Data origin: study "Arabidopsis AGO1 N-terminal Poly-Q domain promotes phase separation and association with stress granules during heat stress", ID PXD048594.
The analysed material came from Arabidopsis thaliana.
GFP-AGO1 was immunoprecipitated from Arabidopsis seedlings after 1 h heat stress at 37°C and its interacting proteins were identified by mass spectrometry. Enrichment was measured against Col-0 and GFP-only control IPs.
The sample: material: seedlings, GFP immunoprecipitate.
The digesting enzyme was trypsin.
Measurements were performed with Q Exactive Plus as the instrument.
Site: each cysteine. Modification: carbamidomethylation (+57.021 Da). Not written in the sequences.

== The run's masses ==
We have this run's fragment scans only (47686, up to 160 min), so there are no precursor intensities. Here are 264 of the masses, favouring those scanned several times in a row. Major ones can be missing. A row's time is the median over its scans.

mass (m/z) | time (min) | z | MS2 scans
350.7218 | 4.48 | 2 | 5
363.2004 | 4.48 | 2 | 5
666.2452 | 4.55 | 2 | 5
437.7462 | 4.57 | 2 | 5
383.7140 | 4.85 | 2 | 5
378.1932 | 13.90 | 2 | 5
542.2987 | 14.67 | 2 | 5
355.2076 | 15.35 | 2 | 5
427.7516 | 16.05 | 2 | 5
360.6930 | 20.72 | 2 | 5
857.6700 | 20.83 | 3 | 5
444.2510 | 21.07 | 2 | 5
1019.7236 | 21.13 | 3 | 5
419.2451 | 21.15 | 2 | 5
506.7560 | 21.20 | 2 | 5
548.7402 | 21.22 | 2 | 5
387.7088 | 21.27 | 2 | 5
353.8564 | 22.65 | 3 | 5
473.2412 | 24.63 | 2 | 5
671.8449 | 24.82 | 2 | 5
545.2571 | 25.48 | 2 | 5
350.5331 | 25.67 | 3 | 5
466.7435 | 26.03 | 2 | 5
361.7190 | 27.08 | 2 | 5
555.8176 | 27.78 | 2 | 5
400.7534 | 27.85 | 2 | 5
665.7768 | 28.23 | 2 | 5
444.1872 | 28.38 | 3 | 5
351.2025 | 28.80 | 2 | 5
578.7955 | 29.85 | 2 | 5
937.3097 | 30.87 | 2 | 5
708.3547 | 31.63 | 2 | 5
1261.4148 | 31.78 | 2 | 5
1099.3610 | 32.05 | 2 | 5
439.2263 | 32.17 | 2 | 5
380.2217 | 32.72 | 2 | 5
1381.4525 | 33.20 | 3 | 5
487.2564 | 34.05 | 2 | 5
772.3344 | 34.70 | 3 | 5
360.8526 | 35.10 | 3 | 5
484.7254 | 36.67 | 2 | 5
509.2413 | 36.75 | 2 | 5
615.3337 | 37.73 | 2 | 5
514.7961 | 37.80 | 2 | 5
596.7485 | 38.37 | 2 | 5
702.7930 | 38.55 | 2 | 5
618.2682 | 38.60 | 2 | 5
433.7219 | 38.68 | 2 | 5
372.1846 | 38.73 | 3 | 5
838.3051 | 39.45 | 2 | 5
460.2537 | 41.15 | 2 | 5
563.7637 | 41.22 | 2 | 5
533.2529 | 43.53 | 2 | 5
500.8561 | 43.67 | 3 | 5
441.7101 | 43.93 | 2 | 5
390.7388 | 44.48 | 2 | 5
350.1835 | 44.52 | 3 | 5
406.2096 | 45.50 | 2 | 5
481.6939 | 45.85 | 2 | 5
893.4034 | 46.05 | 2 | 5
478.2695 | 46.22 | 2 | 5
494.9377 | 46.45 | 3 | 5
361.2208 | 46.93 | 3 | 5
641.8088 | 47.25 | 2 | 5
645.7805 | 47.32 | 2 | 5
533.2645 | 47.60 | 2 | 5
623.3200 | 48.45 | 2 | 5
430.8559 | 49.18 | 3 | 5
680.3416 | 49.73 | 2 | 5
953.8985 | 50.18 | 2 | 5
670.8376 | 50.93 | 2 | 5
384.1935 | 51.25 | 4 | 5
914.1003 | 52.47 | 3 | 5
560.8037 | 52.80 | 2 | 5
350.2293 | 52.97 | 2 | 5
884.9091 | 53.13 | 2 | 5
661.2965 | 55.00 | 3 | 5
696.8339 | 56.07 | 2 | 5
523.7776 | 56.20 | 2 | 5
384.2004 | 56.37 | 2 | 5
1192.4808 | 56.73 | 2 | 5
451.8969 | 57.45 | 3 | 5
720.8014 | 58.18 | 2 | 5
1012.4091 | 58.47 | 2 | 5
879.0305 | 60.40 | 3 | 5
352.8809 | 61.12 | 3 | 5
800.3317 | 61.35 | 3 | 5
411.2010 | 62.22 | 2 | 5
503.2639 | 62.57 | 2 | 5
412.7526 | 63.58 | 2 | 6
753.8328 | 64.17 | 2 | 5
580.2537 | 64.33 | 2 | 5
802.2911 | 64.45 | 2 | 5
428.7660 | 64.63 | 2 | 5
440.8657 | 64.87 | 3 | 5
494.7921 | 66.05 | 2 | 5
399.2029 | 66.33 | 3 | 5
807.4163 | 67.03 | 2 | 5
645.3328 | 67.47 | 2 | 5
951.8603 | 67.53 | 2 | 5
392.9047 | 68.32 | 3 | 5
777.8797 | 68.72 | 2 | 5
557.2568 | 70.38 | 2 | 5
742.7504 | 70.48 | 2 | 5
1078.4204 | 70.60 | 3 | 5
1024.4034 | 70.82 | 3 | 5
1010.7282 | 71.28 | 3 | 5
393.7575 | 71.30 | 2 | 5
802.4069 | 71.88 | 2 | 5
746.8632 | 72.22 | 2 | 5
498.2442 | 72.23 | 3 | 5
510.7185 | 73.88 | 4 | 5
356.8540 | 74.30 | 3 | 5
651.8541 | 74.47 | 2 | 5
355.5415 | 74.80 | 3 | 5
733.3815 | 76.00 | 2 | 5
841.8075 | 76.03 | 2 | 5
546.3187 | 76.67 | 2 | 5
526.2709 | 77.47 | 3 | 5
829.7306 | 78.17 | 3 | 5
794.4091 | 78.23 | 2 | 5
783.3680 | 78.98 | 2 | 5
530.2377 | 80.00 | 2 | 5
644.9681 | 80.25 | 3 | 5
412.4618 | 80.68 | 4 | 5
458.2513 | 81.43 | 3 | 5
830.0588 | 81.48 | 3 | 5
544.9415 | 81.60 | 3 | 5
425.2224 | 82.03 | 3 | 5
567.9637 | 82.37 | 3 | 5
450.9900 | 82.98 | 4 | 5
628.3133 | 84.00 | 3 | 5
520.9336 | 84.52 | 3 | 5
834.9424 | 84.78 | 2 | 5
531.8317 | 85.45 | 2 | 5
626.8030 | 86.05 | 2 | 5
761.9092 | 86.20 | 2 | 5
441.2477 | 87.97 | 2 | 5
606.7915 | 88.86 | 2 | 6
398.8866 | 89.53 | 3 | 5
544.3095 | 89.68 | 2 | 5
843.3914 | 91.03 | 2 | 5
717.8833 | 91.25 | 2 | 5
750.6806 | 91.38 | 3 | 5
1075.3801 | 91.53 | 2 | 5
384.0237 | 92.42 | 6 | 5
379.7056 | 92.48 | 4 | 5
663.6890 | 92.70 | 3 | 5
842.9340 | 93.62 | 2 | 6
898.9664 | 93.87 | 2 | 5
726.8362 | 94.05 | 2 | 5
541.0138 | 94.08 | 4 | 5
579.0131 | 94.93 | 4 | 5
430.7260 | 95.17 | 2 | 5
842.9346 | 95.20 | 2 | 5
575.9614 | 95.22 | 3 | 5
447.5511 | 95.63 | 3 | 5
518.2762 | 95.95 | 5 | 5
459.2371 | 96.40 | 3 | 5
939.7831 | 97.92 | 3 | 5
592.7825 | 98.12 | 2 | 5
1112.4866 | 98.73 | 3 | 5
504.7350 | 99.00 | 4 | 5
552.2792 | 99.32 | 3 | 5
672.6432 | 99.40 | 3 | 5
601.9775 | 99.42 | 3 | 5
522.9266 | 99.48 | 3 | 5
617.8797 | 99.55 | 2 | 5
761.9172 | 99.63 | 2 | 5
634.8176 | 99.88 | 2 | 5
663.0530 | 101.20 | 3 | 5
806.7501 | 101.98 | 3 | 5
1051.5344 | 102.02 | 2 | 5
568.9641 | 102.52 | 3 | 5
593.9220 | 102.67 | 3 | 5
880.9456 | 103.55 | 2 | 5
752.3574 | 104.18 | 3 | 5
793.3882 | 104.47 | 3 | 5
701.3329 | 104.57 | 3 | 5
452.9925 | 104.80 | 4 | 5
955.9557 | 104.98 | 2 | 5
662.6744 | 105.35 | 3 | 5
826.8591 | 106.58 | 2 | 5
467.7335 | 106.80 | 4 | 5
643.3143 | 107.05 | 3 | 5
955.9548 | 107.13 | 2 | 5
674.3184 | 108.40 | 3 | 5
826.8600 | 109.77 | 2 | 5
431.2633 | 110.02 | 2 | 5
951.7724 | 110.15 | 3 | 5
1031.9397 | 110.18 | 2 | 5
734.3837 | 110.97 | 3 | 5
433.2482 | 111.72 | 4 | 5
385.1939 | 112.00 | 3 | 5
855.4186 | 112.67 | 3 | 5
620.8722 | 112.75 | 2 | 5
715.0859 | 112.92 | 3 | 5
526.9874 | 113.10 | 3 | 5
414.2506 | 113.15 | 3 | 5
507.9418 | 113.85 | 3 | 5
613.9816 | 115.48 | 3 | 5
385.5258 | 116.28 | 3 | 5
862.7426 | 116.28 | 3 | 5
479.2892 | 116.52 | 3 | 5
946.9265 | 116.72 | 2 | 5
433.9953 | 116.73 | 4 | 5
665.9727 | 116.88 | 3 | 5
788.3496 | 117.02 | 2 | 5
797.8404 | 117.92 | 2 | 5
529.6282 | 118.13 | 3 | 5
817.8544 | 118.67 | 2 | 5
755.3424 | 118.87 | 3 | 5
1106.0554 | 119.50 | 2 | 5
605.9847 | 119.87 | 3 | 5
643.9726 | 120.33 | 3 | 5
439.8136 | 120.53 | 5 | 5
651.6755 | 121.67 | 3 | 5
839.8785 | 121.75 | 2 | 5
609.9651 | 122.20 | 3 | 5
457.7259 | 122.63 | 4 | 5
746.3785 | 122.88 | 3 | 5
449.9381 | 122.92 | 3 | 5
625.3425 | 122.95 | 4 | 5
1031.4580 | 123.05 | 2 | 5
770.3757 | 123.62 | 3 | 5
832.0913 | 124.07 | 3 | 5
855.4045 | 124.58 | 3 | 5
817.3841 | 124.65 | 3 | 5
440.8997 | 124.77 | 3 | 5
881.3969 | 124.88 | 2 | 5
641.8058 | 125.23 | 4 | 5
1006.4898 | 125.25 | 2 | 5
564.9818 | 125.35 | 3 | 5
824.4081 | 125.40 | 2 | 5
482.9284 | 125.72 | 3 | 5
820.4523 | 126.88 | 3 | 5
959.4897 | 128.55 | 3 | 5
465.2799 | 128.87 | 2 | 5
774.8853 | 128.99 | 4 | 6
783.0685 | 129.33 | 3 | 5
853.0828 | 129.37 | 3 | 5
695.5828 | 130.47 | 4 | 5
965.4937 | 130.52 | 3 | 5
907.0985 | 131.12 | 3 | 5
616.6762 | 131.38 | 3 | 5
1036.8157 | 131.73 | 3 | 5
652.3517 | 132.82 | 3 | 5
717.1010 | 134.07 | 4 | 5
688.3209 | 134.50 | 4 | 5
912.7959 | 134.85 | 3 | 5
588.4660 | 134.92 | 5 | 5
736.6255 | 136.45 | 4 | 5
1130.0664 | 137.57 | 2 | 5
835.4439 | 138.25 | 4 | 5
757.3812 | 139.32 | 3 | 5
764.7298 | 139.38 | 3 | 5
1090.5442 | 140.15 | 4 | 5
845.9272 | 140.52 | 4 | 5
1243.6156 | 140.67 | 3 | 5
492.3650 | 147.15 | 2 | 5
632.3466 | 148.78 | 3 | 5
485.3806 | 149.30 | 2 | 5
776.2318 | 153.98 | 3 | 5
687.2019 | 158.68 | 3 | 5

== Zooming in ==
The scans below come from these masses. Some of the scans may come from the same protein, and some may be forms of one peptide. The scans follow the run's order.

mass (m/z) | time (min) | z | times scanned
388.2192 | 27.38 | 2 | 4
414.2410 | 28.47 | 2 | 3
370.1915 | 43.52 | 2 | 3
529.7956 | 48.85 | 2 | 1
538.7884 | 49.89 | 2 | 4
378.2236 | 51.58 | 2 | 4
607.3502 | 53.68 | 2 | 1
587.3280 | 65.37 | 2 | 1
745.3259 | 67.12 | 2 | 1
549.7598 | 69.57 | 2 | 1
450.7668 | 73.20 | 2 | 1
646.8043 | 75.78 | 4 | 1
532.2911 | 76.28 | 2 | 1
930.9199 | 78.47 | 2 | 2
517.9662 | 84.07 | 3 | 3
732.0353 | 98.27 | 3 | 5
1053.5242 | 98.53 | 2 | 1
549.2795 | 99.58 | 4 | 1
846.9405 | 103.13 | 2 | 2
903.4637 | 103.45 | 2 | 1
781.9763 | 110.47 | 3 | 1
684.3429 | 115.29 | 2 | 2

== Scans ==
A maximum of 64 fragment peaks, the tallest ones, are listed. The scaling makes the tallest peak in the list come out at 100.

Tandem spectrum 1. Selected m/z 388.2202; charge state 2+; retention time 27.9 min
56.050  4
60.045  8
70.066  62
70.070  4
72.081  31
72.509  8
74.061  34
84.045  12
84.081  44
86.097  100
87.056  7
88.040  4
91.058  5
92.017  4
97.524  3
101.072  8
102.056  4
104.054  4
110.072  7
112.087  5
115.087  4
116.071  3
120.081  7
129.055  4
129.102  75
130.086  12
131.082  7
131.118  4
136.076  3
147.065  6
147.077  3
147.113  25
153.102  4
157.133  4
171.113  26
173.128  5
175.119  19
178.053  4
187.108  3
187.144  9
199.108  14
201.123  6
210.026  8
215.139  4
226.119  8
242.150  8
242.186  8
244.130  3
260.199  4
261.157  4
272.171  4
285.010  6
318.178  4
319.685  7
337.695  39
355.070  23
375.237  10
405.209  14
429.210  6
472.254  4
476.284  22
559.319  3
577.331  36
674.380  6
Potential peptides: {"TPTTLSR": "99%"}
Source protein: hypothetical protein (AT9943_LOCUS759, A0A5S9TFP6)
Annotated peaks:
56.050  4 (?)
60.045  8 (immonium S)
70.066  62 (immonium P)
70.070  4 (?)
72.081  31 (?)
72.509  8 (?)
74.061  34 (a1)
84.045  12 (?)
84.081  44 (?)
86.097  100 (immonium L/I)
87.056  7 (?)
88.040  4 (?)
91.058  5 (?)
92.017  4 (?)
97.524  3 (?)
101.072  8 (?)
102.056  4 (?)
104.054  4 (?)
110.072  7 (?)
112.087  5 (immonium R-17)
115.087  4 (?)
116.071  3 (?)
120.081  7 (?)
129.055  4 (?)
129.102  75 (?)
130.086  12 (?)
131.082  7 (?)
131.118  4 (?)
136.076  3 (?)
147.065  6 (?)
147.077  3 (?)
147.113  25 (?)
153.102  4 (?)
157.133  4 (?)
171.113  26 (a2)
173.128  5 (internal LS-28)
175.119  19 (y1)
178.053  4 (?)
187.108  3 (?)
187.144  9 (internal TL-28)
199.108  14 (b2)
201.123  6 (internal LS)
210.026  8 (?)
215.139  4 (internal TL)
226.119  8 (?)
242.150  8 (?)
242.186  8 (?)
244.130  3 (?)
260.199  4 (?)
261.157  4 (?)
272.171  4 (?)
285.010  6 (?)
318.178  4 (?)
319.685  7 (?)
337.695  39 (y6^2)
355.070  23 (?)
375.237  10 (y3)
405.209  14 (?)
429.210  6 (?)
472.254  4 (?)
476.284  22 (y4)
559.319  3 (y5-18)
577.331  36 (y5)
674.380  6 (y6)

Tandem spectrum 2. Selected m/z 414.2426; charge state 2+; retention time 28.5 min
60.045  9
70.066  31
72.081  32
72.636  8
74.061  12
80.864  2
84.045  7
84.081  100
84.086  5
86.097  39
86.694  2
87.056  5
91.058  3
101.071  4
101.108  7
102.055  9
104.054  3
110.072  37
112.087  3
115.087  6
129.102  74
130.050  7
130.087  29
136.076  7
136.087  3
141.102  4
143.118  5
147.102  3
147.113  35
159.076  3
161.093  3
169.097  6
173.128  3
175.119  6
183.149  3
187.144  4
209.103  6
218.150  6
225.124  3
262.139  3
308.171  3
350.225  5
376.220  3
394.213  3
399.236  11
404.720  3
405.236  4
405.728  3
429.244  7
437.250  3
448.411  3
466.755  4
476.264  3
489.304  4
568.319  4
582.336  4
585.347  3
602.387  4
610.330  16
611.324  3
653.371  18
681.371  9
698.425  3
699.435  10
Potential peptides: {"[Acetyl]-SLRPNAK": "90%"}
Source protein: Importin subunit alpha-2 (IMPA2, F4JL11) (or a close relative)
Annotated peaks:
60.045  9 (immonium S)
70.066  31 (immonium P)
72.081  32 (?)
72.636  8 (?)
74.061  12 (?)
80.864  2 (?)
84.045  7 (?)
84.081  100 (immonium K-17)
84.086  5 (?)
86.097  39 (immonium L/I)
86.694  2 (?)
87.056  5 (immonium N)
91.058  3 (?)
101.071  4 (?)
101.108  7 (immonium K)
102.055  9 (a1)
104.054  3 (?)
110.072  37 (?)
112.087  3 (immonium R-17)
115.087  6 (?)
129.102  74 (y1-18)
130.050  7 (b1)
130.087  29 (y1-17)
136.076  7 (?)
136.087  3 (?)
141.102  4 (?)
143.118  5 (?)
147.102  3 (?)
147.113  35 (y1)
159.076  3 (?)
161.093  3 (?)
169.097  6 (?)
173.128  3 (?)
175.119  6 (?)
183.149  3 (?)
187.144  4 (?)
209.103  6 (?)
218.150  6 (y2)
225.124  3 (b2-18)
262.139  3 (?)
308.171  3 (?)
350.225  5 (?)
376.220  3 (?)
394.213  3 (?)
399.236  11 (b3)
404.720  3 (?)
405.236  4 (precursor-18^2)
405.728  3 (precursor-17^2)
429.244  7 (y4)
437.250  3 (?)
448.411  3 (?)
466.755  4 (?)
476.264  3 (?)
489.304  4 (?)
568.319  4 (y5-17)
582.336  4 (a5)
585.347  3 (y5)
602.387  4 (?)
610.330  16 (b5)
611.324  3 (?)
653.371  18 (a6)
681.371  9 (b6)
698.425  3 (y6)
699.435  10 (?)

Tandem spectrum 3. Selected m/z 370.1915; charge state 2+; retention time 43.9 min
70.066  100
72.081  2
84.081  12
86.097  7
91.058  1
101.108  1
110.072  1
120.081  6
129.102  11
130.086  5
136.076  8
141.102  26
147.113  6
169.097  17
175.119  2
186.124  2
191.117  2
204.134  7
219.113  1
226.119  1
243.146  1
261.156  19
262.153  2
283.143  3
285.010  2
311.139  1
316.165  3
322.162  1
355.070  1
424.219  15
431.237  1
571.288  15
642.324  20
Potential peptides: {"PAFYGGK": "99%"}
Source protein: V-type proton ATPase catalytic subunit A (VHA-A, O23654)
Annotated peaks:
70.066  100 (immonium P)
72.081  2 (?)
84.081  12 (immonium K-17)
86.097  7 (?)
91.058  1 (?)
101.108  1 (immonium K)
110.072  1 (?)
120.081  6 (immonium F)
129.102  11 (y1-18)
130.086  5 (y1-17)
136.076  8 (immonium Y)
141.102  26 (a2)
147.113  6 (y1)
169.097  17 (b2)
175.119  2 (?)
186.124  2 (y2-18)
191.117  2 (internal AF-28)
204.134  7 (y2)
219.113  1 (internal AF)
226.119  1 (?)
243.146  1 (y3-18)
261.156  19 (y3)
262.153  2 (?)
283.143  3 (internal FY-28)
285.010  2 (?)
311.139  1 (internal FY)
316.165  3 (b3)
322.162  1 (?)
355.070  1 (?)
424.219  15 (y4)
431.237  1 (?)
571.288  15 (y5)
642.324  20 (y6)

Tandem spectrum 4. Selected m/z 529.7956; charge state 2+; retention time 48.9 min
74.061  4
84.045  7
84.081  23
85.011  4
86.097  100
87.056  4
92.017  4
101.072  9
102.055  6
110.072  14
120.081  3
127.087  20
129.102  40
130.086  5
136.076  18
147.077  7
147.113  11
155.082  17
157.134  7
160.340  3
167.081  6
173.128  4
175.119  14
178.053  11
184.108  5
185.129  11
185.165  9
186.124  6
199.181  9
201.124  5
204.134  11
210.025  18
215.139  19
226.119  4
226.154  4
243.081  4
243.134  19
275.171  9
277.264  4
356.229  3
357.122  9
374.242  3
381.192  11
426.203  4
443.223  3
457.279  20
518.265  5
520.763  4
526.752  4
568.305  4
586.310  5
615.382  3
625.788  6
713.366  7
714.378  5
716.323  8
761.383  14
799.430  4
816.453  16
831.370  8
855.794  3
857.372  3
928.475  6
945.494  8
Potential peptides: {"IENSLQVKQ": "99%"}
Source protein: Thioredoxin Y2, chloroplastic (At1g43560, Q8L7S9)
Annotated peaks:
74.061  4 (?)
84.045  7 (immonium E-18)
84.081  23 (immonium K-17)
85.011  4 (?)
86.097  100 (immonium L/I)
87.056  4 (immonium N)
92.017  4 (?)
101.072  9 (immonium Q)
102.055  6 (immonium E)
110.072  14 (?)
120.081  3 (?)
127.087  20 (?)
129.102  40 (?)
130.086  5 (?)
136.076  18 (?)
147.077  7 (y1)
147.113  11 (?)
155.082  17 (?)
157.134  7 (?)
160.340  3 (?)
167.081  6 (?)
173.128  4 (?)
175.119  14 (?)
178.053  11 (?)
184.108  5 (?)
185.129  11 (?)
185.165  9 (?)
186.124  6 (?)
199.181  9 (?)
201.124  5 (?)
204.134  11 (?)
210.025  18 (?)
215.139  19 (a2)
226.119  4 (?)
226.154  4 (?)
243.081  4 (?)
243.134  19 (b2)
275.171  9 (y2)
277.264  4 (?)
356.229  3 (y3-18)
357.122  9 (?)
374.242  3 (y3)
381.192  11 (?)
426.203  4 (b4-18)
443.223  3 (internal NSLQ)
457.279  20 (?)
518.265  5 (?)
520.763  4 (?)
526.752  4 (?)
568.305  4 (?)
586.310  5 (?)
615.382  3 (y5)
625.788  6 (?)
713.366  7 (?)
714.378  5 (?)
716.323  8 (?)
761.383  14 (?)
799.430  4 (y7-17)
816.453  16 (y7)
831.370  8 (?)
855.794  3 (?)
857.372  3 (?)
928.475  6 (y8-17)
945.494  8 (y8)

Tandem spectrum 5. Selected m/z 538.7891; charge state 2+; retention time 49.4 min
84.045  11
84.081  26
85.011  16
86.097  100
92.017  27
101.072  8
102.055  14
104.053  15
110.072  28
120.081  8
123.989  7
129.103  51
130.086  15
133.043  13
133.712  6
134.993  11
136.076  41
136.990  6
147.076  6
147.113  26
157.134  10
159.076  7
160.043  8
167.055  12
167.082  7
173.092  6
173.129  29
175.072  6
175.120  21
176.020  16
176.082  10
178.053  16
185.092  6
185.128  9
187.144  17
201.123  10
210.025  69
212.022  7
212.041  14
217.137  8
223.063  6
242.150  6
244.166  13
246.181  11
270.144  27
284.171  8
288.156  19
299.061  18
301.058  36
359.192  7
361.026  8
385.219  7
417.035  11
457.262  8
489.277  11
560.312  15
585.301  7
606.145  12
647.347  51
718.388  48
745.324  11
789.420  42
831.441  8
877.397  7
Potential peptides: {"SSLAASASQVR": "99%"}
Source protein: Similarity to transcription regulator (Q9FK48)
Annotated peaks:
84.045  11 (immonium Q-17)
84.081  26 (?)
85.011  16 (?)
86.097  100 (immonium L/I)
92.017  27 (?)
101.072  8 (immonium Q)
102.055  14 (?)
104.053  15 (?)
110.072  28 (?)
120.081  8 (?)
123.989  7 (?)
129.103  51 (?)
130.086  15 (?)
133.043  13 (?)
133.712  6 (?)
134.993  11 (?)
136.076  41 (?)
136.990  6 (?)
147.076  6 (a2)
147.113  26 (?)
157.134  10 (?)
159.076  7 (?)
160.043  8 (?)
167.055  12 (?)
167.082  7 (?)
173.092  6 (?)
173.129  29 (?)
175.072  6 (b2)
175.120  21 (y1)
176.020  16 (?)
176.082  10 (?)
178.053  16 (?)
185.092  6 (?)
185.128  9 (?)
187.144  17 (?)
201.123  10 (?)
210.025  69 (?)
212.022  7 (?)
212.041  14 (?)
217.137  8 (?)
223.063  6 (?)
242.150  6 (?)
244.166  13 (?)
246.181  11 (?)
270.144  27 (b3-18)
284.171  8 (?)
288.156  19 (b3)
299.061  18 (?)
301.058  36 (?)
359.192  7 (b4)
361.026  8 (?)
385.219  7 (y3-17)
417.035  11 (?)
457.262  8 (?)
489.277  11 (y4)
560.312  15 (y5)
585.301  7 (?)
606.145  12 (?)
647.347  51 (y6)
718.388  48 (y7)
745.324  11 (?)
789.420  42 (y8)
831.441  8 (?)
877.397  7 (?)

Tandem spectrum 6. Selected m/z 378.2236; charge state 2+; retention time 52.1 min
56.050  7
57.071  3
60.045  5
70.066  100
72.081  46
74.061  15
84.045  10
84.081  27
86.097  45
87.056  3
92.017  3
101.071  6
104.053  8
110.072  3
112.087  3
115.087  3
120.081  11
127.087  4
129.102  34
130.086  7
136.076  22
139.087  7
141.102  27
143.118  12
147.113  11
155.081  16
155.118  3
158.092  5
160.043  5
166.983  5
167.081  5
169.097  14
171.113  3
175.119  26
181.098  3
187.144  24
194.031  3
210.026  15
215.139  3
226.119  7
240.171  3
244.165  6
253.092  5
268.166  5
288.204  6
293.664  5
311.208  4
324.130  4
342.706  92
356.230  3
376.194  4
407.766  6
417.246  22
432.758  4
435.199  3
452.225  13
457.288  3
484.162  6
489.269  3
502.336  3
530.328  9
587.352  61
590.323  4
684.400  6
Potential peptides: {"APGILER": "99%"}
Source protein: ATP synthase subunit alpha, mitochondrial (ATPA, P92549)
Annotated peaks:
56.050  7 (?)
57.071  3 (?)
60.045  5 (?)
70.066  100 (immonium P)
72.081  46 (?)
74.061  15 (?)
84.045  10 (immonium E-18)
84.081  27 (?)
86.097  45 (immonium L/I)
87.056  3 (?)
92.017  3 (?)
101.071  6 (?)
104.053  8 (?)
110.072  3 (?)
112.087  3 (immonium R-17)
115.087  3 (?)
120.081  11 (?)
127.087  4 (internal PG-28)
129.102  34 (?)
130.086  7 (?)
136.076  22 (?)
139.087  7 (?)
141.102  27 (a2)
143.118  12 (internal GI-28)
147.113  11 (?)
155.081  16 (internal PG)
155.118  3 (?)
158.092  5 (y1-17)
160.043  5 (?)
166.983  5 (?)
167.081  5 (?)
169.097  14 (b2)
171.113  3 (internal GI)
175.119  26 (y1)
181.098  3 (?)
187.144  24 (?)
194.031  3 (?)
210.026  15 (?)
215.139  3 (?)
226.119  7 (b3)
240.171  3 (?)
244.165  6 (?)
253.092  5 (?)
268.166  5 (internal PGI)
288.204  6 (?)
293.664  5 (?)
311.208  4 (?)
324.130  4 (?)
342.706  92 (y6^2)
356.230  3 (?)
376.194  4 (?)
407.766  6 (?)
417.246  22 (y3)
432.758  4 (?)
435.199  3 (?)
452.225  13 (?)
457.288  3 (?)
484.162  6 (?)
489.269  3 (?)
502.336  3 (?)
530.328  9 (y4)
587.352  61 (y5)
590.323  4 (?)
684.400  6 (y6)

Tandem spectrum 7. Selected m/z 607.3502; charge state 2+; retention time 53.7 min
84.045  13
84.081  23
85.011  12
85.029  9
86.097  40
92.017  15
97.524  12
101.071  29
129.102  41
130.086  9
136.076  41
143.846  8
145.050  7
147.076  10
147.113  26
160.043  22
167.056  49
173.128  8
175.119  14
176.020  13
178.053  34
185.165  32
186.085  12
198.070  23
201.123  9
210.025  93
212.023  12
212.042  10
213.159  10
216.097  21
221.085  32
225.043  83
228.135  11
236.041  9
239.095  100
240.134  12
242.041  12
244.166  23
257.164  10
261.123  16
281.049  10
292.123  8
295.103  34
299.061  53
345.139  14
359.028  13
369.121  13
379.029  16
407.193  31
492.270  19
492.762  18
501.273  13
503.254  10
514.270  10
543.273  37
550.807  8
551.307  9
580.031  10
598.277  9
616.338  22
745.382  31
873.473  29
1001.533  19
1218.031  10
Potential peptides: {"LVQKELEAQR": "99%"}
Source protein: Nuclear cap-binding protein subunit 2 (CBP20, Q9XFD1)
Annotated peaks:
84.045  13 (immonium E-18)
84.081  23 (immonium K-17)
85.011  12 (?)
85.029  9 (?)
86.097  40 (immonium L/I)
92.017  15 (?)
97.524  12 (?)
101.071  29 (immonium Q)
129.102  41 (?)
130.086  9 (?)
136.076  41 (?)
143.846  8 (?)
145.050  7 (?)
147.076  10 (?)
147.113  26 (?)
160.043  22 (?)
167.056  49 (?)
173.128  8 (?)
175.119  14 (y1)
176.020  13 (?)
178.053  34 (?)
185.165  32 (a2)
186.085  12 (?)
198.070  23 (?)
201.123  9 (?)
210.025  93 (?)
212.023  12 (?)
212.042  10 (?)
213.159  10 (b2)
216.097  21 (?)
221.085  32 (?)
225.043  83 (?)
228.135  11 (?)
236.041  9 (?)
239.095  100 (?)
240.134  12 (?)
242.041  12 (?)
244.166  23 (?)
257.164  10 (?)
261.123  16 (?)
281.049  10 (?)
292.123  8 (?)
295.103  34 (?)
299.061  53 (?)
345.139  14 (?)
359.028  13 (?)
369.121  13 (?)
379.029  16 (?)
407.193  31 (?)
492.270  19 (y8-18^2)
492.762  18 (y8-17^2)
501.273  13 (y8^2)
503.254  10 (y4)
514.270  10 (?)
543.273  37 (?)
550.807  8 (y9^2)
551.307  9 (y9^2 iso1)
580.031  10 (?)
598.277  9 (?)
616.338  22 (y5)
745.382  31 (y6)
873.473  29 (y7)
1001.533  19 (y8)
1218.031  10 (?)

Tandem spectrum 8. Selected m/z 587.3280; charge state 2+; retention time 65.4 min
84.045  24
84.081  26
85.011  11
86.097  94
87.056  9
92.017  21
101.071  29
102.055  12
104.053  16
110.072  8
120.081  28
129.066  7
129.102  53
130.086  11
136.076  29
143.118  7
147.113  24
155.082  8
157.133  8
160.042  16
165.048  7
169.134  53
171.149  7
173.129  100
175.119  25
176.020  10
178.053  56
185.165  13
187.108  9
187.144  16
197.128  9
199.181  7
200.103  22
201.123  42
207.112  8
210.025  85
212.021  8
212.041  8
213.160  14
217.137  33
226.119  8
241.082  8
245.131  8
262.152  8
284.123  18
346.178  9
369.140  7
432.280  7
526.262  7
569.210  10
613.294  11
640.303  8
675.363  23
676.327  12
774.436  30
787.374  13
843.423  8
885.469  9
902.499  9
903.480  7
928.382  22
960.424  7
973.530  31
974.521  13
Potential peptides: {"SIAQVNETALK": "99%"}
Source protein: Nuclear-pore anchor (NUA, A4GSN8)
Annotated peaks:
84.045  24 (immonium E-18)
84.081  26 (immonium K-17)
85.011  11 (?)
86.097  94 (immonium L/I)
87.056  9 (immonium N)
92.017  21 (?)
101.071  29 (immonium Q)
102.055  12 (immonium E)
104.053  16 (?)
110.072  8 (?)
120.081  28 (?)
129.066  7 (?)
129.102  53 (y1-18)
130.086  11 (y1-17)
136.076  29 (?)
143.118  7 (?)
147.113  24 (y1)
155.082  8 (?)
157.133  8 (?)
160.042  16 (?)
165.048  7 (?)
169.134  53 (?)
171.149  7 (?)
173.129  100 (a2)
175.119  25 (?)
176.020  10 (?)
178.053  56 (?)
185.165  13 (?)
187.108  9 (?)
187.144  16 (?)
197.128  9 (?)
199.181  7 (?)
200.103  22 (?)
201.123  42 (b2)
207.112  8 (?)
210.025  85 (?)
212.021  8 (?)
212.041  8 (?)
213.160  14 (?)
217.137  33 (?)
226.119  8 (?)
241.082  8 (?)
245.131  8 (?)
262.152  8 (?)
284.123  18 (?)
346.178  9 (?)
369.140  7 (?)
432.280  7 (y4)
526.262  7 (?)
569.210  10 (?)
613.294  11 (?)
640.303  8 (?)
675.363  23 (y6)
676.327  12 (?)
774.436  30 (y7)
787.374  13 (?)
843.423  8 (b8)
885.469  9 (y8-17)
902.499  9 (y8)
903.480  7 (?)
928.382  22 (?)
960.424  7 (?)
973.530  31 (y9)
974.521  13 (?)

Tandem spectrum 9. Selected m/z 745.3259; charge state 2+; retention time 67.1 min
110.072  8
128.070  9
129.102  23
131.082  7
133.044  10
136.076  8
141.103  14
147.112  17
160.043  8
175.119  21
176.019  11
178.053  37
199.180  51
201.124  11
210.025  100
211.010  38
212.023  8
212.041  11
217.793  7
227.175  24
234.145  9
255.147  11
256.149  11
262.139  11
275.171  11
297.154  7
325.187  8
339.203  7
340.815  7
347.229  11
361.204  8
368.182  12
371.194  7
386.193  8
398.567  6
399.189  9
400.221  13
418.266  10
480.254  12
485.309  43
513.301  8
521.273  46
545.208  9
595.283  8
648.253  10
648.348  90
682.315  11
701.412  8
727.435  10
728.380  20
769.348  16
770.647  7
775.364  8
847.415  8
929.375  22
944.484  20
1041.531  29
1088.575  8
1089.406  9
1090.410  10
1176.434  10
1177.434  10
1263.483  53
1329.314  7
Potential peptides: {"LISSCCSSDSFAR": "99%"}
Source protein: Protein ENHANCER OF LHP1 1 (EOL1, F4JF14)
Annotated peaks:
110.072  8 (?)
128.070  9 (?)
129.102  23 (?)
131.082  7 (?)
133.044  10 (immonium C(cam))
136.076  8 (?)
141.103  14 (?)
147.112  17 (?)
160.043  8 (?)
175.119  21 (y1)
176.019  11 (?)
178.053  37 (?)
199.180  51 (a2)
201.124  11 (?)
210.025  100 (?)
211.010  38 (?)
212.023  8 (?)
212.041  11 (?)
217.793  7 (?)
227.175  24 (b2)
234.145  9 (?)
255.147  11 (?)
256.149  11 (?)
262.139  11 (?)
275.171  11 (?)
297.154  7 (?)
325.187  8 (?)
339.203  7 (?)
340.815  7 (?)
347.229  11 (?)
361.204  8 (?)
368.182  12 (?)
371.194  7 (?)
386.193  8 (?)
398.567  6 (?)
399.189  9 (?)
400.221  13 (?)
418.266  10 (?)
480.254  12 (y4)
485.309  43 (?)
513.301  8 (?)
521.273  46 (?)
545.208  9 (y9^2)
595.283  8 (y5)
648.253  10 (?)
648.348  90 (?)
682.315  11 (y6)
701.412  8 (?)
727.435  10 (?)
728.380  20 (?)
769.348  16 (y7)
770.647  7 (?)
775.364  8 (?)
847.415  8 (?)
929.375  22 (y8)
944.484  20 (?)
1041.531  29 (?)
1088.575  8 (?)
1089.406  9 (y9)
1090.410  10 (y9 iso1)
1176.434  10 (y10)
1177.434  10 (y10 iso1)
1263.483  53 (y11)
1329.314  7 (?)

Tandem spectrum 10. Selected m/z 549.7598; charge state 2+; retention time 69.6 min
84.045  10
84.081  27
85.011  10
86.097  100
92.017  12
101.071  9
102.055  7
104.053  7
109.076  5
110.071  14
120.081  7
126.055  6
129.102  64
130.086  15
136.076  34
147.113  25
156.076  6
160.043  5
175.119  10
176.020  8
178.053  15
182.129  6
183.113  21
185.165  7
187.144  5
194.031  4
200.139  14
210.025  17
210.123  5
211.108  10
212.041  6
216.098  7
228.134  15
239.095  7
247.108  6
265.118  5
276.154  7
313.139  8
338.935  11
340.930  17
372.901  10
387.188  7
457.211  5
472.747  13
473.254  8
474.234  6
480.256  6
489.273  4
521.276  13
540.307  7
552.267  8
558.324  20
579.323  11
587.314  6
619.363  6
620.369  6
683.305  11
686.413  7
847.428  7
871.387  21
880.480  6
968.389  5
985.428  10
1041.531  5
Potential peptides: {"LNSTMFEEK": "99%"}
Source protein: K(+) efflux antiporter 1, chloroplastic (KEA1, Q9ZTZ7) (or a close relative)
Annotated peaks:
84.045  10 (immonium E-18)
84.081  27 (immonium K-17)
85.011  10 (?)
86.097  100 (immonium L/I)
92.017  12 (?)
101.071  9 (?)
102.055  7 (immonium E)
104.053  7 (immonium M)
109.076  5 (?)
110.071  14 (?)
120.081  7 (immonium F)
126.055  6 (?)
129.102  64 (y1-18)
130.086  15 (y1-17)
136.076  34 (?)
147.113  25 (y1)
156.076  6 (?)
160.043  5 (?)
175.119  10 (?)
176.020  8 (?)
178.053  15 (?)
182.129  6 (?)
183.113  21 (?)
185.165  7 (?)
187.144  5 (?)
194.031  4 (?)
200.139  14 (a2)
210.025  17 (?)
210.123  5 (b2-18)
211.108  10 (b2-17)
212.041  6 (?)
216.098  7 (?)
228.134  15 (b2)
239.095  7 (?)
247.108  6 (?)
265.118  5 (?)
276.154  7 (y2)
313.139  8 (?)
338.935  11 (?)
340.930  17 (?)
372.901  10 (?)
387.188  7 (y3-18)
457.211  5 (?)
472.747  13 (?)
473.254  8 (?)
474.234  6 (?)
480.256  6 (?)
489.273  4 (?)
521.276  13 (?)
540.307  7 (?)
552.267  8 (y4)
558.324  20 (?)
579.323  11 (?)
587.314  6 (?)
619.363  6 (?)
620.369  6 (?)
683.305  11 (y5)
686.413  7 (?)
847.428  7 (?)
871.387  21 (y7)
880.480  6 (?)
968.389  5 (?)
985.428  10 (y8)
1041.531  5 (?)

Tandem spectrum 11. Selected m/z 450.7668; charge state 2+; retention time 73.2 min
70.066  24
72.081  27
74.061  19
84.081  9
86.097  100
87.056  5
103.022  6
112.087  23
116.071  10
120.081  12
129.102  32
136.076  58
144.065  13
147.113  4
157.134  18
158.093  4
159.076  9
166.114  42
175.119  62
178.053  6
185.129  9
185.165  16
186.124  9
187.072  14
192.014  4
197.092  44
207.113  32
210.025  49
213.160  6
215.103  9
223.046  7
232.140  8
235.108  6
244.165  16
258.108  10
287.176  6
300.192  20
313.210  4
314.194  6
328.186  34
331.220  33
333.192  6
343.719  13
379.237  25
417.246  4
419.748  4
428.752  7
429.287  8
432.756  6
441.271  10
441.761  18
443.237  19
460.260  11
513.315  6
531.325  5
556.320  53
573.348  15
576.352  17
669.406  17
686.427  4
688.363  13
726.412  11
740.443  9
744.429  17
Potential peptides: {"[Acetyl]-TAILERR": "99%"}
Source protein: Photosystem II protein D1 (psbA, P83755)
Annotated peaks:
70.066  24 (?)
72.081  27 (?)
74.061  19 (immonium T)
84.081  9 (?)
86.097  100 (immonium L/I)
87.056  5 (?)
103.022  6 (?)
112.087  23 (immonium R-17)
116.071  10 (a1)
120.081  12 (?)
129.102  32 (?)
136.076  58 (?)
144.065  13 (b1)
147.113  4 (?)
157.134  18 (internal AI-28)
158.093  4 (y1-17)
159.076  9 (?)
166.114  42 (?)
175.119  62 (y1)
178.053  6 (?)
185.129  9 (internal AI)
185.165  16 (?)
186.124  9 (?)
187.072  14 (?)
192.014  4 (?)
197.092  44 (b2-18)
207.113  32 (?)
210.025  49 (?)
213.160  6 (?)
215.103  9 (b2)
223.046  7 (?)
232.140  8 (?)
235.108  6 (?)
244.165  16 (?)
258.108  10 (?)
287.176  6 (y4^2)
300.192  20 (a3)
313.210  4 (y2-18)
314.194  6 (y2-17)
328.186  34 (b3)
331.220  33 (y2)
333.192  6 (?)
343.719  13 (y5^2)
379.237  25 (y6^2)
417.246  4 (?)
419.748  4 (?)
428.752  7 (?)
429.287  8 (?)
432.756  6 (?)
441.271  10 (b4)
441.761  18 (precursor-18^2)
443.237  19 (y3-17)
460.260  11 (y3)
513.315  6 (?)
531.325  5 (?)
556.320  53 (y4-17)
573.348  15 (y4)
576.352  17 (?)
669.406  17 (y5-17)
686.427  4 (y5)
688.363  13 (?)
726.412  11 (b6)
740.443  9 (y6-17)
744.429  17 (?)

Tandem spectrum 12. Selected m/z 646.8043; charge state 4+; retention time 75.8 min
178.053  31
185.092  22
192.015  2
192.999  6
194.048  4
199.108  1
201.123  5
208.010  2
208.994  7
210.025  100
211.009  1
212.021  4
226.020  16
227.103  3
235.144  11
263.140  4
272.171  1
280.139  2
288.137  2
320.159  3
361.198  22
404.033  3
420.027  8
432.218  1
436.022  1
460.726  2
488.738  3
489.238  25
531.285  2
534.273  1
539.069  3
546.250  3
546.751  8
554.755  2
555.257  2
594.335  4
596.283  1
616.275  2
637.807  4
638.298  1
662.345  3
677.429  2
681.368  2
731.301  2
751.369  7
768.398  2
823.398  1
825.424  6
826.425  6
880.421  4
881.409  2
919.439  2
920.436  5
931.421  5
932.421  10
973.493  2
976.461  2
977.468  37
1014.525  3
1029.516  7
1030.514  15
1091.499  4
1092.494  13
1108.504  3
Potential peptides: unidentified
Part of the spectrum fits: YVGFGSSPGPAPR (2+), giving b2 263.140, y2 272.171, b3 320.159, y6 594.335, y7 681.368, y8 768.398, y9 825.424, y11 1029.516

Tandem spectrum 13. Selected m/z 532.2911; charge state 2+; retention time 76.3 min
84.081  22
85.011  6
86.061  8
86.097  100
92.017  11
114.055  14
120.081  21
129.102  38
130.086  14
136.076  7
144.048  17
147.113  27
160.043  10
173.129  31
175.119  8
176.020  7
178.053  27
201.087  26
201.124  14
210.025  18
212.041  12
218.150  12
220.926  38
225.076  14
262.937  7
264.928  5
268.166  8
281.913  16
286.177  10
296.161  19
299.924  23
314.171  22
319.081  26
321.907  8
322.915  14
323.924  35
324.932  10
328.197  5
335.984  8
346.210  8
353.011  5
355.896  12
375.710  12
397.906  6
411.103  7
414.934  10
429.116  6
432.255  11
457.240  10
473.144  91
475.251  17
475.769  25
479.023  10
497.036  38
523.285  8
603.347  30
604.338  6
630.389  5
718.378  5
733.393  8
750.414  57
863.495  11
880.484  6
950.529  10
Potential peptides: {"[Acetyl]-ASLFKEQAK": "99%"}
Source protein: Nuclear cap-binding protein subunit 2 (CBP20, Q9XFD1)
Annotated peaks:
84.081  22 (immonium K-17)
85.011  6 (?)
86.061  8 (a1)
86.097  100 (immonium L/I)
92.017  11 (?)
114.055  14 (b1)
120.081  21 (immonium F)
129.102  38 (y1-18)
130.086  14 (y1-17)
136.076  7 (?)
144.048  17 (?)
147.113  27 (y1)
160.043  10 (?)
173.129  31 (?)
175.119  8 (?)
176.020  7 (?)
178.053  27 (?)
201.087  26 (b2)
201.124  14 (y2-17)
210.025  18 (?)
212.041  12 (?)
218.150  12 (y2)
220.926  38 (?)
225.076  14 (?)
262.937  7 (?)
264.928  5 (?)
268.166  8 (?)
281.913  16 (?)
286.177  10 (a3)
296.161  19 (b3-18)
299.924  23 (?)
314.171  22 (b3)
319.081  26 (?)
321.907  8 (?)
322.915  14 (?)
323.924  35 (?)
324.932  10 (?)
328.197  5 (y3-18)
335.984  8 (?)
346.210  8 (y3)
353.011  5 (?)
355.896  12 (?)
375.710  12 (y6^2)
397.906  6 (?)
411.103  7 (?)
414.934  10 (?)
429.116  6 (?)
432.255  11 (y7^2)
457.240  10 (y4-18)
473.144  91 (?)
475.251  17 (y4)
475.769  25 (y8^2)
479.023  10 (?)
497.036  38 (?)
523.285  8 (precursor-18^2)
603.347  30 (y5)
604.338  6 (?)
630.389  5 (?)
718.378  5 (b6)
733.393  8 (y6-17)
750.414  57 (y6)
863.495  11 (y7)
880.484  6 (?)
950.529  10 (y8)

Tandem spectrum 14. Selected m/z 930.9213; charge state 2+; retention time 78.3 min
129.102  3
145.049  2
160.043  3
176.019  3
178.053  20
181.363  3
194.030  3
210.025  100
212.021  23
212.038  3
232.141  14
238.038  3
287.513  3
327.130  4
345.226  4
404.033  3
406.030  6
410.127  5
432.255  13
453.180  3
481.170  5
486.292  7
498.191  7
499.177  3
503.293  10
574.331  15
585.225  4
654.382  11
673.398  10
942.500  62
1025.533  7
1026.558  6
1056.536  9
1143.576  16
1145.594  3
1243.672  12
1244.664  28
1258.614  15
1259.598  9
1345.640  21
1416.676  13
Potential peptides: {"GNDGTASDSNPGDVAASIGR": "99%"}
Source protein: Similarity to transcription regulator (Q9FK48)
Annotated peaks:
129.102  3 (?)
145.049  2 (?)
160.043  3 (?)
176.019  3 (?)
178.053  20 (?)
181.363  3 (?)
194.030  3 (?)
210.025  100 (?)
212.021  23 (?)
212.038  3 (?)
232.141  14 (y2)
238.038  3 (?)
287.513  3 (?)
327.130  4 (?)
345.226  4 (y3)
404.033  3 (?)
406.030  6 (?)
410.127  5 (?)
432.255  13 (y4)
453.180  3 (?)
481.170  5 (?)
486.292  7 (?)
498.191  7 (b6-18)
499.177  3 (b6-17)
503.293  10 (y5)
574.331  15 (y6)
585.225  4 (b7-18)
654.382  11 (?)
673.398  10 (y7)
942.500  62 (y10)
1025.533  7 (?)
1026.558  6 (?)
1056.536  9 (y11)
1143.576  16 (y12)
1145.594  3 (?)
1243.672  12 (?)
1244.664  28 (?)
1258.614  15 (y13)
1259.598  9 (?)
1345.640  21 (y14)
1416.676  13 (y15)

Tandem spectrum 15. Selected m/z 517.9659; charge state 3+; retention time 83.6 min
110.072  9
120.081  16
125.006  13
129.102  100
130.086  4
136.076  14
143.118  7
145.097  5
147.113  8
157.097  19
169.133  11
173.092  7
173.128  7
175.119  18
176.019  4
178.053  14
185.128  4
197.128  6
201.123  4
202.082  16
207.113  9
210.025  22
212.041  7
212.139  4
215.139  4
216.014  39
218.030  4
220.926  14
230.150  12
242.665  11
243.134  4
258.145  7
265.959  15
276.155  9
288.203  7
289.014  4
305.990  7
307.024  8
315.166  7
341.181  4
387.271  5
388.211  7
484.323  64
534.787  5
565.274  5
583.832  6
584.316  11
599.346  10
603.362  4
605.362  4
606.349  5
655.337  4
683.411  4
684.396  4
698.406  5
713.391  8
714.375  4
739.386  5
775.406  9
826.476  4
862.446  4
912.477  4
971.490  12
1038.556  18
Potential peptides: {"GVTKKPDLNDPVLR": "99%"}
Source protein: Cytochrome b6-f complex subunit 4 (petD, P56774)
Annotated peaks:
110.072  9 (?)
120.081  16 (?)
125.006  13 (?)
129.102  100 (a2)
130.086  4 (?)
136.076  14 (?)
143.118  7 (?)
145.097  5 (?)
147.113  8 (?)
157.097  19 (b2)
169.133  11 (internal PV-28)
173.092  7 (?)
173.128  7 (internal VT-28)
175.119  18 (y1)
176.019  4 (?)
178.053  14 (?)
185.128  4 (?)
197.128  6 (internal PV)
201.123  4 (internal VT)
202.082  16 (?)
207.113  9 (?)
210.025  22 (?)
212.041  7 (?)
212.139  4 (?)
215.139  4 (?)
216.014  39 (?)
218.030  4 (?)
220.926  14 (?)
230.150  12 (a3)
242.665  11 (y4^2)
243.134  4 (?)
258.145  7 (b3)
265.959  15 (?)
276.155  9 (?)
288.203  7 (y2)
289.014  4 (?)
305.990  7 (?)
307.024  8 (?)
315.166  7 (?)
341.181  4 (internal KPD)
387.271  5 (y3)
388.211  7 (?)
484.323  64 (y4)
534.787  5 (b10^2)
565.274  5 (?)
583.832  6 (y10^2)
584.316  11 (?)
599.346  10 (y5)
603.362  4 (?)
605.362  4 (?)
606.349  5 (?)
655.337  4 (?)
683.411  4 (?)
684.396  4 (?)
698.406  5 (y12^2)
713.391  8 (y6)
714.375  4 (?)
739.386  5 (?)
775.406  9 (?)
826.476  4 (y7)
862.446  4 (?)
912.477  4 (?)
971.490  12 (?)
1038.556  18 (y9)

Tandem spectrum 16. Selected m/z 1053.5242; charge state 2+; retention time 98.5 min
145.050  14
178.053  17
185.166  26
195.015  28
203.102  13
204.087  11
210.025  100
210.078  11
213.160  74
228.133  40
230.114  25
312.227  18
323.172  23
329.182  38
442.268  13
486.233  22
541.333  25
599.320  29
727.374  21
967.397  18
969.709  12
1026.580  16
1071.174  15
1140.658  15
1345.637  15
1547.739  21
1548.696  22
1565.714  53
Potential peptides: {"VIVQTPPQYIQSSGSDQTTG": "90%"}
Source protein: RNA-binding (RRM/RBD/RNP motifs) family protein (At1g20880, F4HUQ5)
Annotated peaks:
145.050  14 (?)
178.053  17 (?)
185.166  26 (a2)
195.015  28 (?)
203.102  13 (?)
204.087  11 (?)
210.025  100 (?)
210.078  11 (?)
213.160  74 (b2)
228.133  40 (?)
230.114  25 (?)
312.227  18 (b3)
323.172  23 (internal PPQ)
329.182  38 (internal VQT)
442.268  13 (internal IVQT)
486.233  22 (internal PPQY)
541.333  25 (b5)
599.320  29 (internal PPQYI)
727.374  21 (internal PPQYIQ)
967.397  18 (y10)
969.709  12 (?)
1026.580  16 (b9)
1071.174  15 (?)
1140.658  15 (?)
1345.637  15 (?)
1547.739  21 (?)
1548.696  22 (y15-17)
1565.714  53 (y15)

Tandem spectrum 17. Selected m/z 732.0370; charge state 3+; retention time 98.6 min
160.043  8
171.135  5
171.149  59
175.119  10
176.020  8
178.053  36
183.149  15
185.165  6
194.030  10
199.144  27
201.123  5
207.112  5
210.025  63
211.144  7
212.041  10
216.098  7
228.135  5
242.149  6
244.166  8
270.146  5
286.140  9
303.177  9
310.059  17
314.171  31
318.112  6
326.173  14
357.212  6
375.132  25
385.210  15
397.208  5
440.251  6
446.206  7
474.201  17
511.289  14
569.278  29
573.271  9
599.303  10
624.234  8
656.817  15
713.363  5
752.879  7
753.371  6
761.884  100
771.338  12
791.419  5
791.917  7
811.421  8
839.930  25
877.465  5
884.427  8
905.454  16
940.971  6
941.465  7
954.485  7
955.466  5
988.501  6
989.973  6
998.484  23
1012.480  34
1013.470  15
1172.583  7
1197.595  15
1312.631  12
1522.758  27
Potential peptides: {"VVDAMGVPIDGKGALSDHEQR": "99%"}
Source protein: ATP synthase subunit alpha, mitochondrial (ATPA, P92549)
Annotated peaks:
160.043  8 (?)
171.135  5 (?)
171.149  59 (a2)
175.119  10 (y1)
176.020  8 (?)
178.053  36 (?)
183.149  15 (internal PI-28)
185.165  6 (?)
194.030  10 (?)
199.144  27 (b2)
201.123  5 (internal LS)
207.112  5 (?)
210.025  63 (?)
211.144  7 (internal PI)
212.041  10 (?)
216.098  7 (?)
228.135  5 (?)
242.149  6 (internal GAL)
244.166  8 (?)
270.146  5 (?)
286.140  9 (internal VDA)
303.177  9 (y2)
310.059  17 (?)
314.171  31 (b3)
318.112  6 (internal DAM)
326.173  14 (internal PID)
357.212  6 (a4)
375.132  25 (internal DAMG)
385.210  15 (b4)
397.208  5 (?)
440.251  6 (?)
446.206  7 (?)
474.201  17 (?)
511.289  14 (internal PIDGK)
569.278  29 (y4)
573.271  9 (b6)
599.303  10 (y11^2)
624.234  8 (?)
656.817  15 (y12^2)
713.363  5 (y13^2)
752.879  7 (y14-18^2)
753.371  6 (y14-17^2)
761.884  100 (y14^2)
771.338  12 (y6)
791.419  5 (?)
791.917  7 (?)
811.421  8 (y15^2)
839.930  25 (y16^2)
877.465  5 (?)
884.427  8 (y7)
905.454  16 (y17^2)
940.971  6 (y18^2)
941.465  7 (y18^2 iso1)
954.485  7 (?)
955.466  5 (y8)
988.501  6 (?)
989.973  6 (y19-17^2)
998.484  23 (y19^2)
1012.480  34 (y9)
1013.470  15 (?)
1172.583  7 (?)
1197.595  15 (y11)
1312.631  12 (y12)
1522.758  27 (y14)

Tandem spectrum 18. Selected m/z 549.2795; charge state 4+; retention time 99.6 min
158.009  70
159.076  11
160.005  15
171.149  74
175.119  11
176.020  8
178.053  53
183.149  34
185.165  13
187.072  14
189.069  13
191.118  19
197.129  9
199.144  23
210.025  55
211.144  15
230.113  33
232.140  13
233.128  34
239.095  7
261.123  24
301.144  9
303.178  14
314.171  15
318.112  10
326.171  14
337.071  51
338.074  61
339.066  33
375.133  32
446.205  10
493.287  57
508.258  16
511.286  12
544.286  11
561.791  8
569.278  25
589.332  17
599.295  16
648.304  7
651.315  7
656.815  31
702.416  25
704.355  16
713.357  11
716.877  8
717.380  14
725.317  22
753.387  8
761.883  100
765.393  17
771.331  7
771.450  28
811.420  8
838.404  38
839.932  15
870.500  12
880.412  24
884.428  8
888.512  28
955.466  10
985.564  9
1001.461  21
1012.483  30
The same neutral mass as scan 17, at another charge. Recurring here: that scan's y8, y9, y11^2, y12^2, y13^2, y14^2, y15^2 and y16^2.
Potential peptides: {"VVDAMGVPIDGKGALSDHEQR": "99%"}
Source protein: ATP synthase subunit alpha, mitochondrial (ATPA, P92549)
Annotated peaks:
158.009  70 (?)
159.076  11 (?)
160.005  15 (?)
171.149  74 (a2)
175.119  11 (y1)
176.020  8 (?)
178.053  53 (?)
183.149  34 (?)
185.165  13 (?)
187.072  14 (?)
189.069  13 (?)
191.118  19 (?)
197.129  9 (?)
199.144  23 (b2)
210.025  55 (?)
211.144  15 (?)
230.113  33 (?)
232.140  13 (?)
233.128  34 (?)
239.095  7 (?)
261.123  24 (?)
301.144  9 (?)
303.178  14 (y2)
314.171  15 (b3)
318.112  10 (internal DAM)
326.171  14 (internal PID)
337.071  51 (?)
338.074  61 (?)
339.066  33 (?)
375.133  32 (internal DAMG)
446.205  10 (?)
493.287  57 (?)
508.258  16 (y14^3)
511.286  12 (internal PIDGK)
544.286  11 (?)
561.791  8 (y10-18^2)
569.278  25 (y4)
589.332  17 (?)
599.295  16 (y11^2)
648.304  7 (y12-17^2)
651.315  7 (?)
656.815  31 (y12^2)
702.416  25 (?)
704.355  16 (y13-18^2)
713.357  11 (y13^2)
716.877  8 (?)
717.380  14 (?)
725.317  22 (?)
753.387  8 (?)
761.883  100 (y14^2)
765.393  17 (?)
771.331  7 (y6)
771.450  28 (?)
811.420  8 (y15^2)
838.404  38 (?)
839.932  15 (y16^2)
870.500  12 (?)
880.412  24 (?)
884.428  8 (y7)
888.512  28 (?)
955.466  10 (y8)
985.564  9 (?)
1001.461  21 (?)
1012.483  30 (y9)

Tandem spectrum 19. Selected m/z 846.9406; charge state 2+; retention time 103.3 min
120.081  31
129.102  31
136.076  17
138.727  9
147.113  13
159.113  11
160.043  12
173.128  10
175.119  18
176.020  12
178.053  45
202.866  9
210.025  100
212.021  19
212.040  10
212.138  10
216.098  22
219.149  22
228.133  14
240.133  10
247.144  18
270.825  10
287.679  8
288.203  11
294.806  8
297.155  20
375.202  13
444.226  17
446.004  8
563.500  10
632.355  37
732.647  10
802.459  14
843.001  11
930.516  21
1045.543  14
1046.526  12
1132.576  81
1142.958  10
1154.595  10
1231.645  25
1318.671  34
Potential peptides: {"FVQSVSDQAVGMGVIR": "99%"}
Source protein: Signal recognition particle subunit SRP54, chloroplastic (FFC, P37107)
Annotated peaks:
120.081  31 (immonium F)
129.102  31 (?)
136.076  17 (?)
138.727  9 (?)
147.113  13 (?)
159.113  11 (?)
160.043  12 (?)
173.128  10 (?)
175.119  18 (y1)
176.020  12 (?)
178.053  45 (?)
202.866  9 (?)
210.025  100 (?)
212.021  19 (?)
212.040  10 (?)
212.138  10 (?)
216.098  22 (internal QS)
219.149  22 (a2)
228.133  14 (internal VQ)
240.133  10 (?)
247.144  18 (b2)
270.825  10 (?)
287.679  8 (?)
288.203  11 (y2)
294.806  8 (?)
297.155  20 (?)
375.202  13 (b3)
444.226  17 (b4-18)
446.004  8 (?)
563.500  10 (?)
632.355  37 (y6)
732.647  10 (?)
802.459  14 (y8)
843.001  11 (?)
930.516  21 (y9)
1045.543  14 (y10)
1046.526  12 (?)
1132.576  81 (y11)
1142.958  10 (?)
1154.595  10 (?)
1231.645  25 (y12)
1318.671  34 (y13)

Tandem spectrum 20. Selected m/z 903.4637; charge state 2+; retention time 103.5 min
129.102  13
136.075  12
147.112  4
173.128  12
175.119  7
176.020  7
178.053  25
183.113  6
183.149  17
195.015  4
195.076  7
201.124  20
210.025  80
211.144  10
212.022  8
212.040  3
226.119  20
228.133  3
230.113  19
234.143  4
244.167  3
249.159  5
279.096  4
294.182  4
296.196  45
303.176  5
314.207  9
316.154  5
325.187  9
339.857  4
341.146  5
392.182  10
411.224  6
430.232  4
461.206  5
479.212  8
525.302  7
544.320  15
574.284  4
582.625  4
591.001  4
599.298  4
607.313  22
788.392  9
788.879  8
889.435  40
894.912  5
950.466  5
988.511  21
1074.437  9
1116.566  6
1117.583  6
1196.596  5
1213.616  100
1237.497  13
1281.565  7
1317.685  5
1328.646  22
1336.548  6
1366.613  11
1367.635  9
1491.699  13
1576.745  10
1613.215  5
Potential peptides: {"LSIYDPQVTEDQIQR with an M+1 precursor": "90%"}
Source protein: UDP-glucose 6-dehydrogenase 2 (UGD2, Q9LIA8)
Annotated peaks:
129.102  13 (?)
136.075  12 (immonium Y)
147.112  4 (?)
173.128  12 (a2)
175.119  7 (y1)
176.020  7 (?)
178.053  25 (?)
183.113  6 (b2-18)
183.149  17 (?)
195.015  4 (?)
195.076  7 (?)
201.124  20 (b2)
210.025  80 (?)
211.144  10 (?)
212.022  8 (?)
212.040  3 (?)
226.119  20 (internal PQ)
228.133  3 (internal QV)
230.113  19 (?)
234.143  4 (?)
244.167  3 (?)
249.159  5 (?)
279.096  4 (internal YD)
294.182  4 (?)
296.196  45 (b3-18)
303.176  5 (y2)
314.207  9 (b3)
316.154  5 (?)
325.187  9 (internal PQV)
339.857  4 (?)
341.146  5 (internal DPQ)
392.182  10 (internal IYD)
411.224  6 (?)
430.232  4 (?)
461.206  5 (?)
479.212  8 (internal SIYD)
525.302  7 (?)
544.320  15 (y4)
574.284  4 (b5-18)
582.625  4 (?)
591.001  4 (?)
599.298  4 (?)
607.313  22 (y10^2)
788.392  9 (y6)
788.879  8 (?)
889.435  40 (y7)
894.912  5 (?)
950.466  5 (?)
988.511  21 (y8)
1074.437  9 (?)
1116.566  6 (y9)
1117.583  6 (?)
1196.596  5 (y10-17)
1213.616  100 (y10)
1237.497  13 (?)
1281.565  7 (?)
1317.685  5 (?)
1328.646  22 (y11)
1336.548  6 (?)
1366.613  11 (?)
1367.635  9 (?)
1491.699  13 (y12)
1576.745  10 (?)
1613.215  5 (?)

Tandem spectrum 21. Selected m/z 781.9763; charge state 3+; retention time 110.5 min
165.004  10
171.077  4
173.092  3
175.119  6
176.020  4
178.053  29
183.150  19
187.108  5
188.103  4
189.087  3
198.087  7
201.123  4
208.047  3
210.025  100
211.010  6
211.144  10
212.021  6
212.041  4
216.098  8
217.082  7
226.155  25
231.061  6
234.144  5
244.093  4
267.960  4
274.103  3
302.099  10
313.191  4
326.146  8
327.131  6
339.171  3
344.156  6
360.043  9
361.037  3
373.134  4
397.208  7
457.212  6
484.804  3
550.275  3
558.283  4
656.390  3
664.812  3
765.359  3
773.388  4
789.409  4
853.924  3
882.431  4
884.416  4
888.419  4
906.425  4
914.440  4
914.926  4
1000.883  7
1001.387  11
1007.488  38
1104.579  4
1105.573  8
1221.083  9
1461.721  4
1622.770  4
Potential peptides: not identified

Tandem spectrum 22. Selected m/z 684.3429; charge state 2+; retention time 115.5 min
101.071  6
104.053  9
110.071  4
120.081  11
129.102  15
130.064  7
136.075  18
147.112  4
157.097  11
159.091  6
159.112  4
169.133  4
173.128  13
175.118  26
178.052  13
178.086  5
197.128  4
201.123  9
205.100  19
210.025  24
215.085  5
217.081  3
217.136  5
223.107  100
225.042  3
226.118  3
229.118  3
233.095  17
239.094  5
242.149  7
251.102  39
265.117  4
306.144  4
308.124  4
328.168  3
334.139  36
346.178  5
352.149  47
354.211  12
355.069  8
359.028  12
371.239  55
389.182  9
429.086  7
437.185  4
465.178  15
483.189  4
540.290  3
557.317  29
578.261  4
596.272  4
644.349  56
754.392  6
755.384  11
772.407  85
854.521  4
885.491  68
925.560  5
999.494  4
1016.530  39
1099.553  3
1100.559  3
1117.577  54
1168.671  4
Potential peptides: {"SYTMLQSWPVR": "99%"}
Source protein: V-type proton ATPase catalytic subunit A (VHA-A, O23654)
Annotated peaks:
101.071  6 (immonium Q)
104.053  9 (immonium M)
110.071  4 (?)
120.081  11 (?)
129.102  15 (?)
130.064  7 (?)
136.075  18 (immonium Y)
147.112  4 (?)
157.097  11 (?)
159.091  6 (immonium W)
159.112  4 (?)
169.133  4 (internal PV-28)
173.128  13 (?)
175.118  26 (y1)
178.052  13 (?)
178.086  5 (?)
197.128  4 (internal PV)
201.123  9 (?)
205.100  19 (internal TM-28)
210.025  24 (?)
215.085  5 (internal TM-18)
217.081  3 (?)
217.136  5 (?)
223.107  100 (a2)
225.042  3 (?)
226.118  3 (?)
229.118  3 (?)
233.095  17 (internal TM)
239.094  5 (?)
242.149  7 (internal LQ)
251.102  39 (b2)
265.117  4 (internal YT)
306.144  4 (?)
308.124  4 (?)
328.168  3 (internal TML-18)
334.139  36 (b3-18)
346.178  5 (internal TML)
352.149  47 (b3)
354.211  12 (y3-17)
355.069  8 (?)
359.028  12 (?)
371.239  55 (y3)
389.182  9 (?)
429.086  7 (?)
437.185  4 (?)
465.178  15 (b4-18)
483.189  4 (b4)
540.290  3 (y4-17)
557.317  29 (y4)
578.261  4 (b5-18)
596.272  4 (b5)
644.349  56 (y5)
754.392  6 (y6-18)
755.384  11 (y6-17)
772.407  85 (y6)
854.521  4 (?)
885.491  68 (y7)
925.560  5 (?)
999.494  4 (?)
1016.530  39 (y8)
1099.553  3 (?)
1100.559  3 (y9-17)
1117.577  54 (y9)
1168.671  4 (?)

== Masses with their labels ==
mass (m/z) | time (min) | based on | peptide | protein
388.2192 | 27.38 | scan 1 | TPTTLSR | hypothetical protein (A0A5S9TFP6)
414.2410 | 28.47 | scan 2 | [Acetyl]-SLRPNAK | IMPA2 (or a close relative)
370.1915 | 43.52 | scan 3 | PAFYGGK | VHA-A
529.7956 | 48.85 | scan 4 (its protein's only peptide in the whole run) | IENSLQVKQ | At1g43560 (rests on one peptide)
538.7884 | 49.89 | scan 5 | SSLAASASQVR | Similarity to transcription regulator (Q9FK48)
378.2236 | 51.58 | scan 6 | APGILER | ATPA
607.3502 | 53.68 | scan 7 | LVQKELEAQR | CBP20
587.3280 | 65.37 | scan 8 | SIAQVNETALK | NUA
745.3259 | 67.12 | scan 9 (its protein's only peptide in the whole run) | LISSCCSSDSFAR | EOL1 (rests on one peptide)
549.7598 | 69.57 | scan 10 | LNSTMFEEK | KEA1 (or a close relative)
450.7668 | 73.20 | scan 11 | [Acetyl]-TAILERR | psbA
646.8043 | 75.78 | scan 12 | unlabelled | -
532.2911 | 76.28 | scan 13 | [Acetyl]-ASLFKEQAK | CBP20
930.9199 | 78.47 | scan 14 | GNDGTASDSNPGDVAASIGR | Similarity to transcription regulator (Q9FK48)
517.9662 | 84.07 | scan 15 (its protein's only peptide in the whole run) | GVTKKPDLNDPVLR | petD (rests on one peptide)
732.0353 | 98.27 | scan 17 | VVDAMGVPIDGKGALSDHEQR | ATPA
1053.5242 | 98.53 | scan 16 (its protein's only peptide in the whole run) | VIVQTPPQYIQSSGSDQTTG | RNA-binding (RRM/RBD/RNP motifs) family protein (F4HUQ5) (rests on one peptide)
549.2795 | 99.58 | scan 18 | VVDAMGVPIDGKGALSDHEQR | ATPA
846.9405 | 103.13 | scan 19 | FVQSVSDQAVGMGVIR | FFC
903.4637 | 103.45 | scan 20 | LSIYDPQVTEDQIQR with an M+1 precursor | UGD2
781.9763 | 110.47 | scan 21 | unlabelled | -
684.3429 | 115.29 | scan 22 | SYTMLQSWPVR | VHA-A

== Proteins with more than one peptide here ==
- Scans 3 and 22: 2 peptides of V-type proton ATPase catalytic subunit A (VHA-A, O23654). These scans cover residues 2-8 and 204-214 of its 623 residues.
- Scans 5 and 14: 2 peptides of Similarity to transcription regulator (Q9FK48). These scans cover residues 260-270 and 444-463 of its 889 residues.
- Scans 6, 17 and 18: 2 peptides of ATP synthase subunit alpha, mitochondrial (ATPA, P92549). These scans cover residues 109-129 and 135-141 of its 507 residues.
- Scans 7 and 13: 2 peptides of Nuclear cap-binding protein subunit 2 (CBP20, Q9XFD1). These scans cover residues 2-10 and 146-155 of its 257 residues.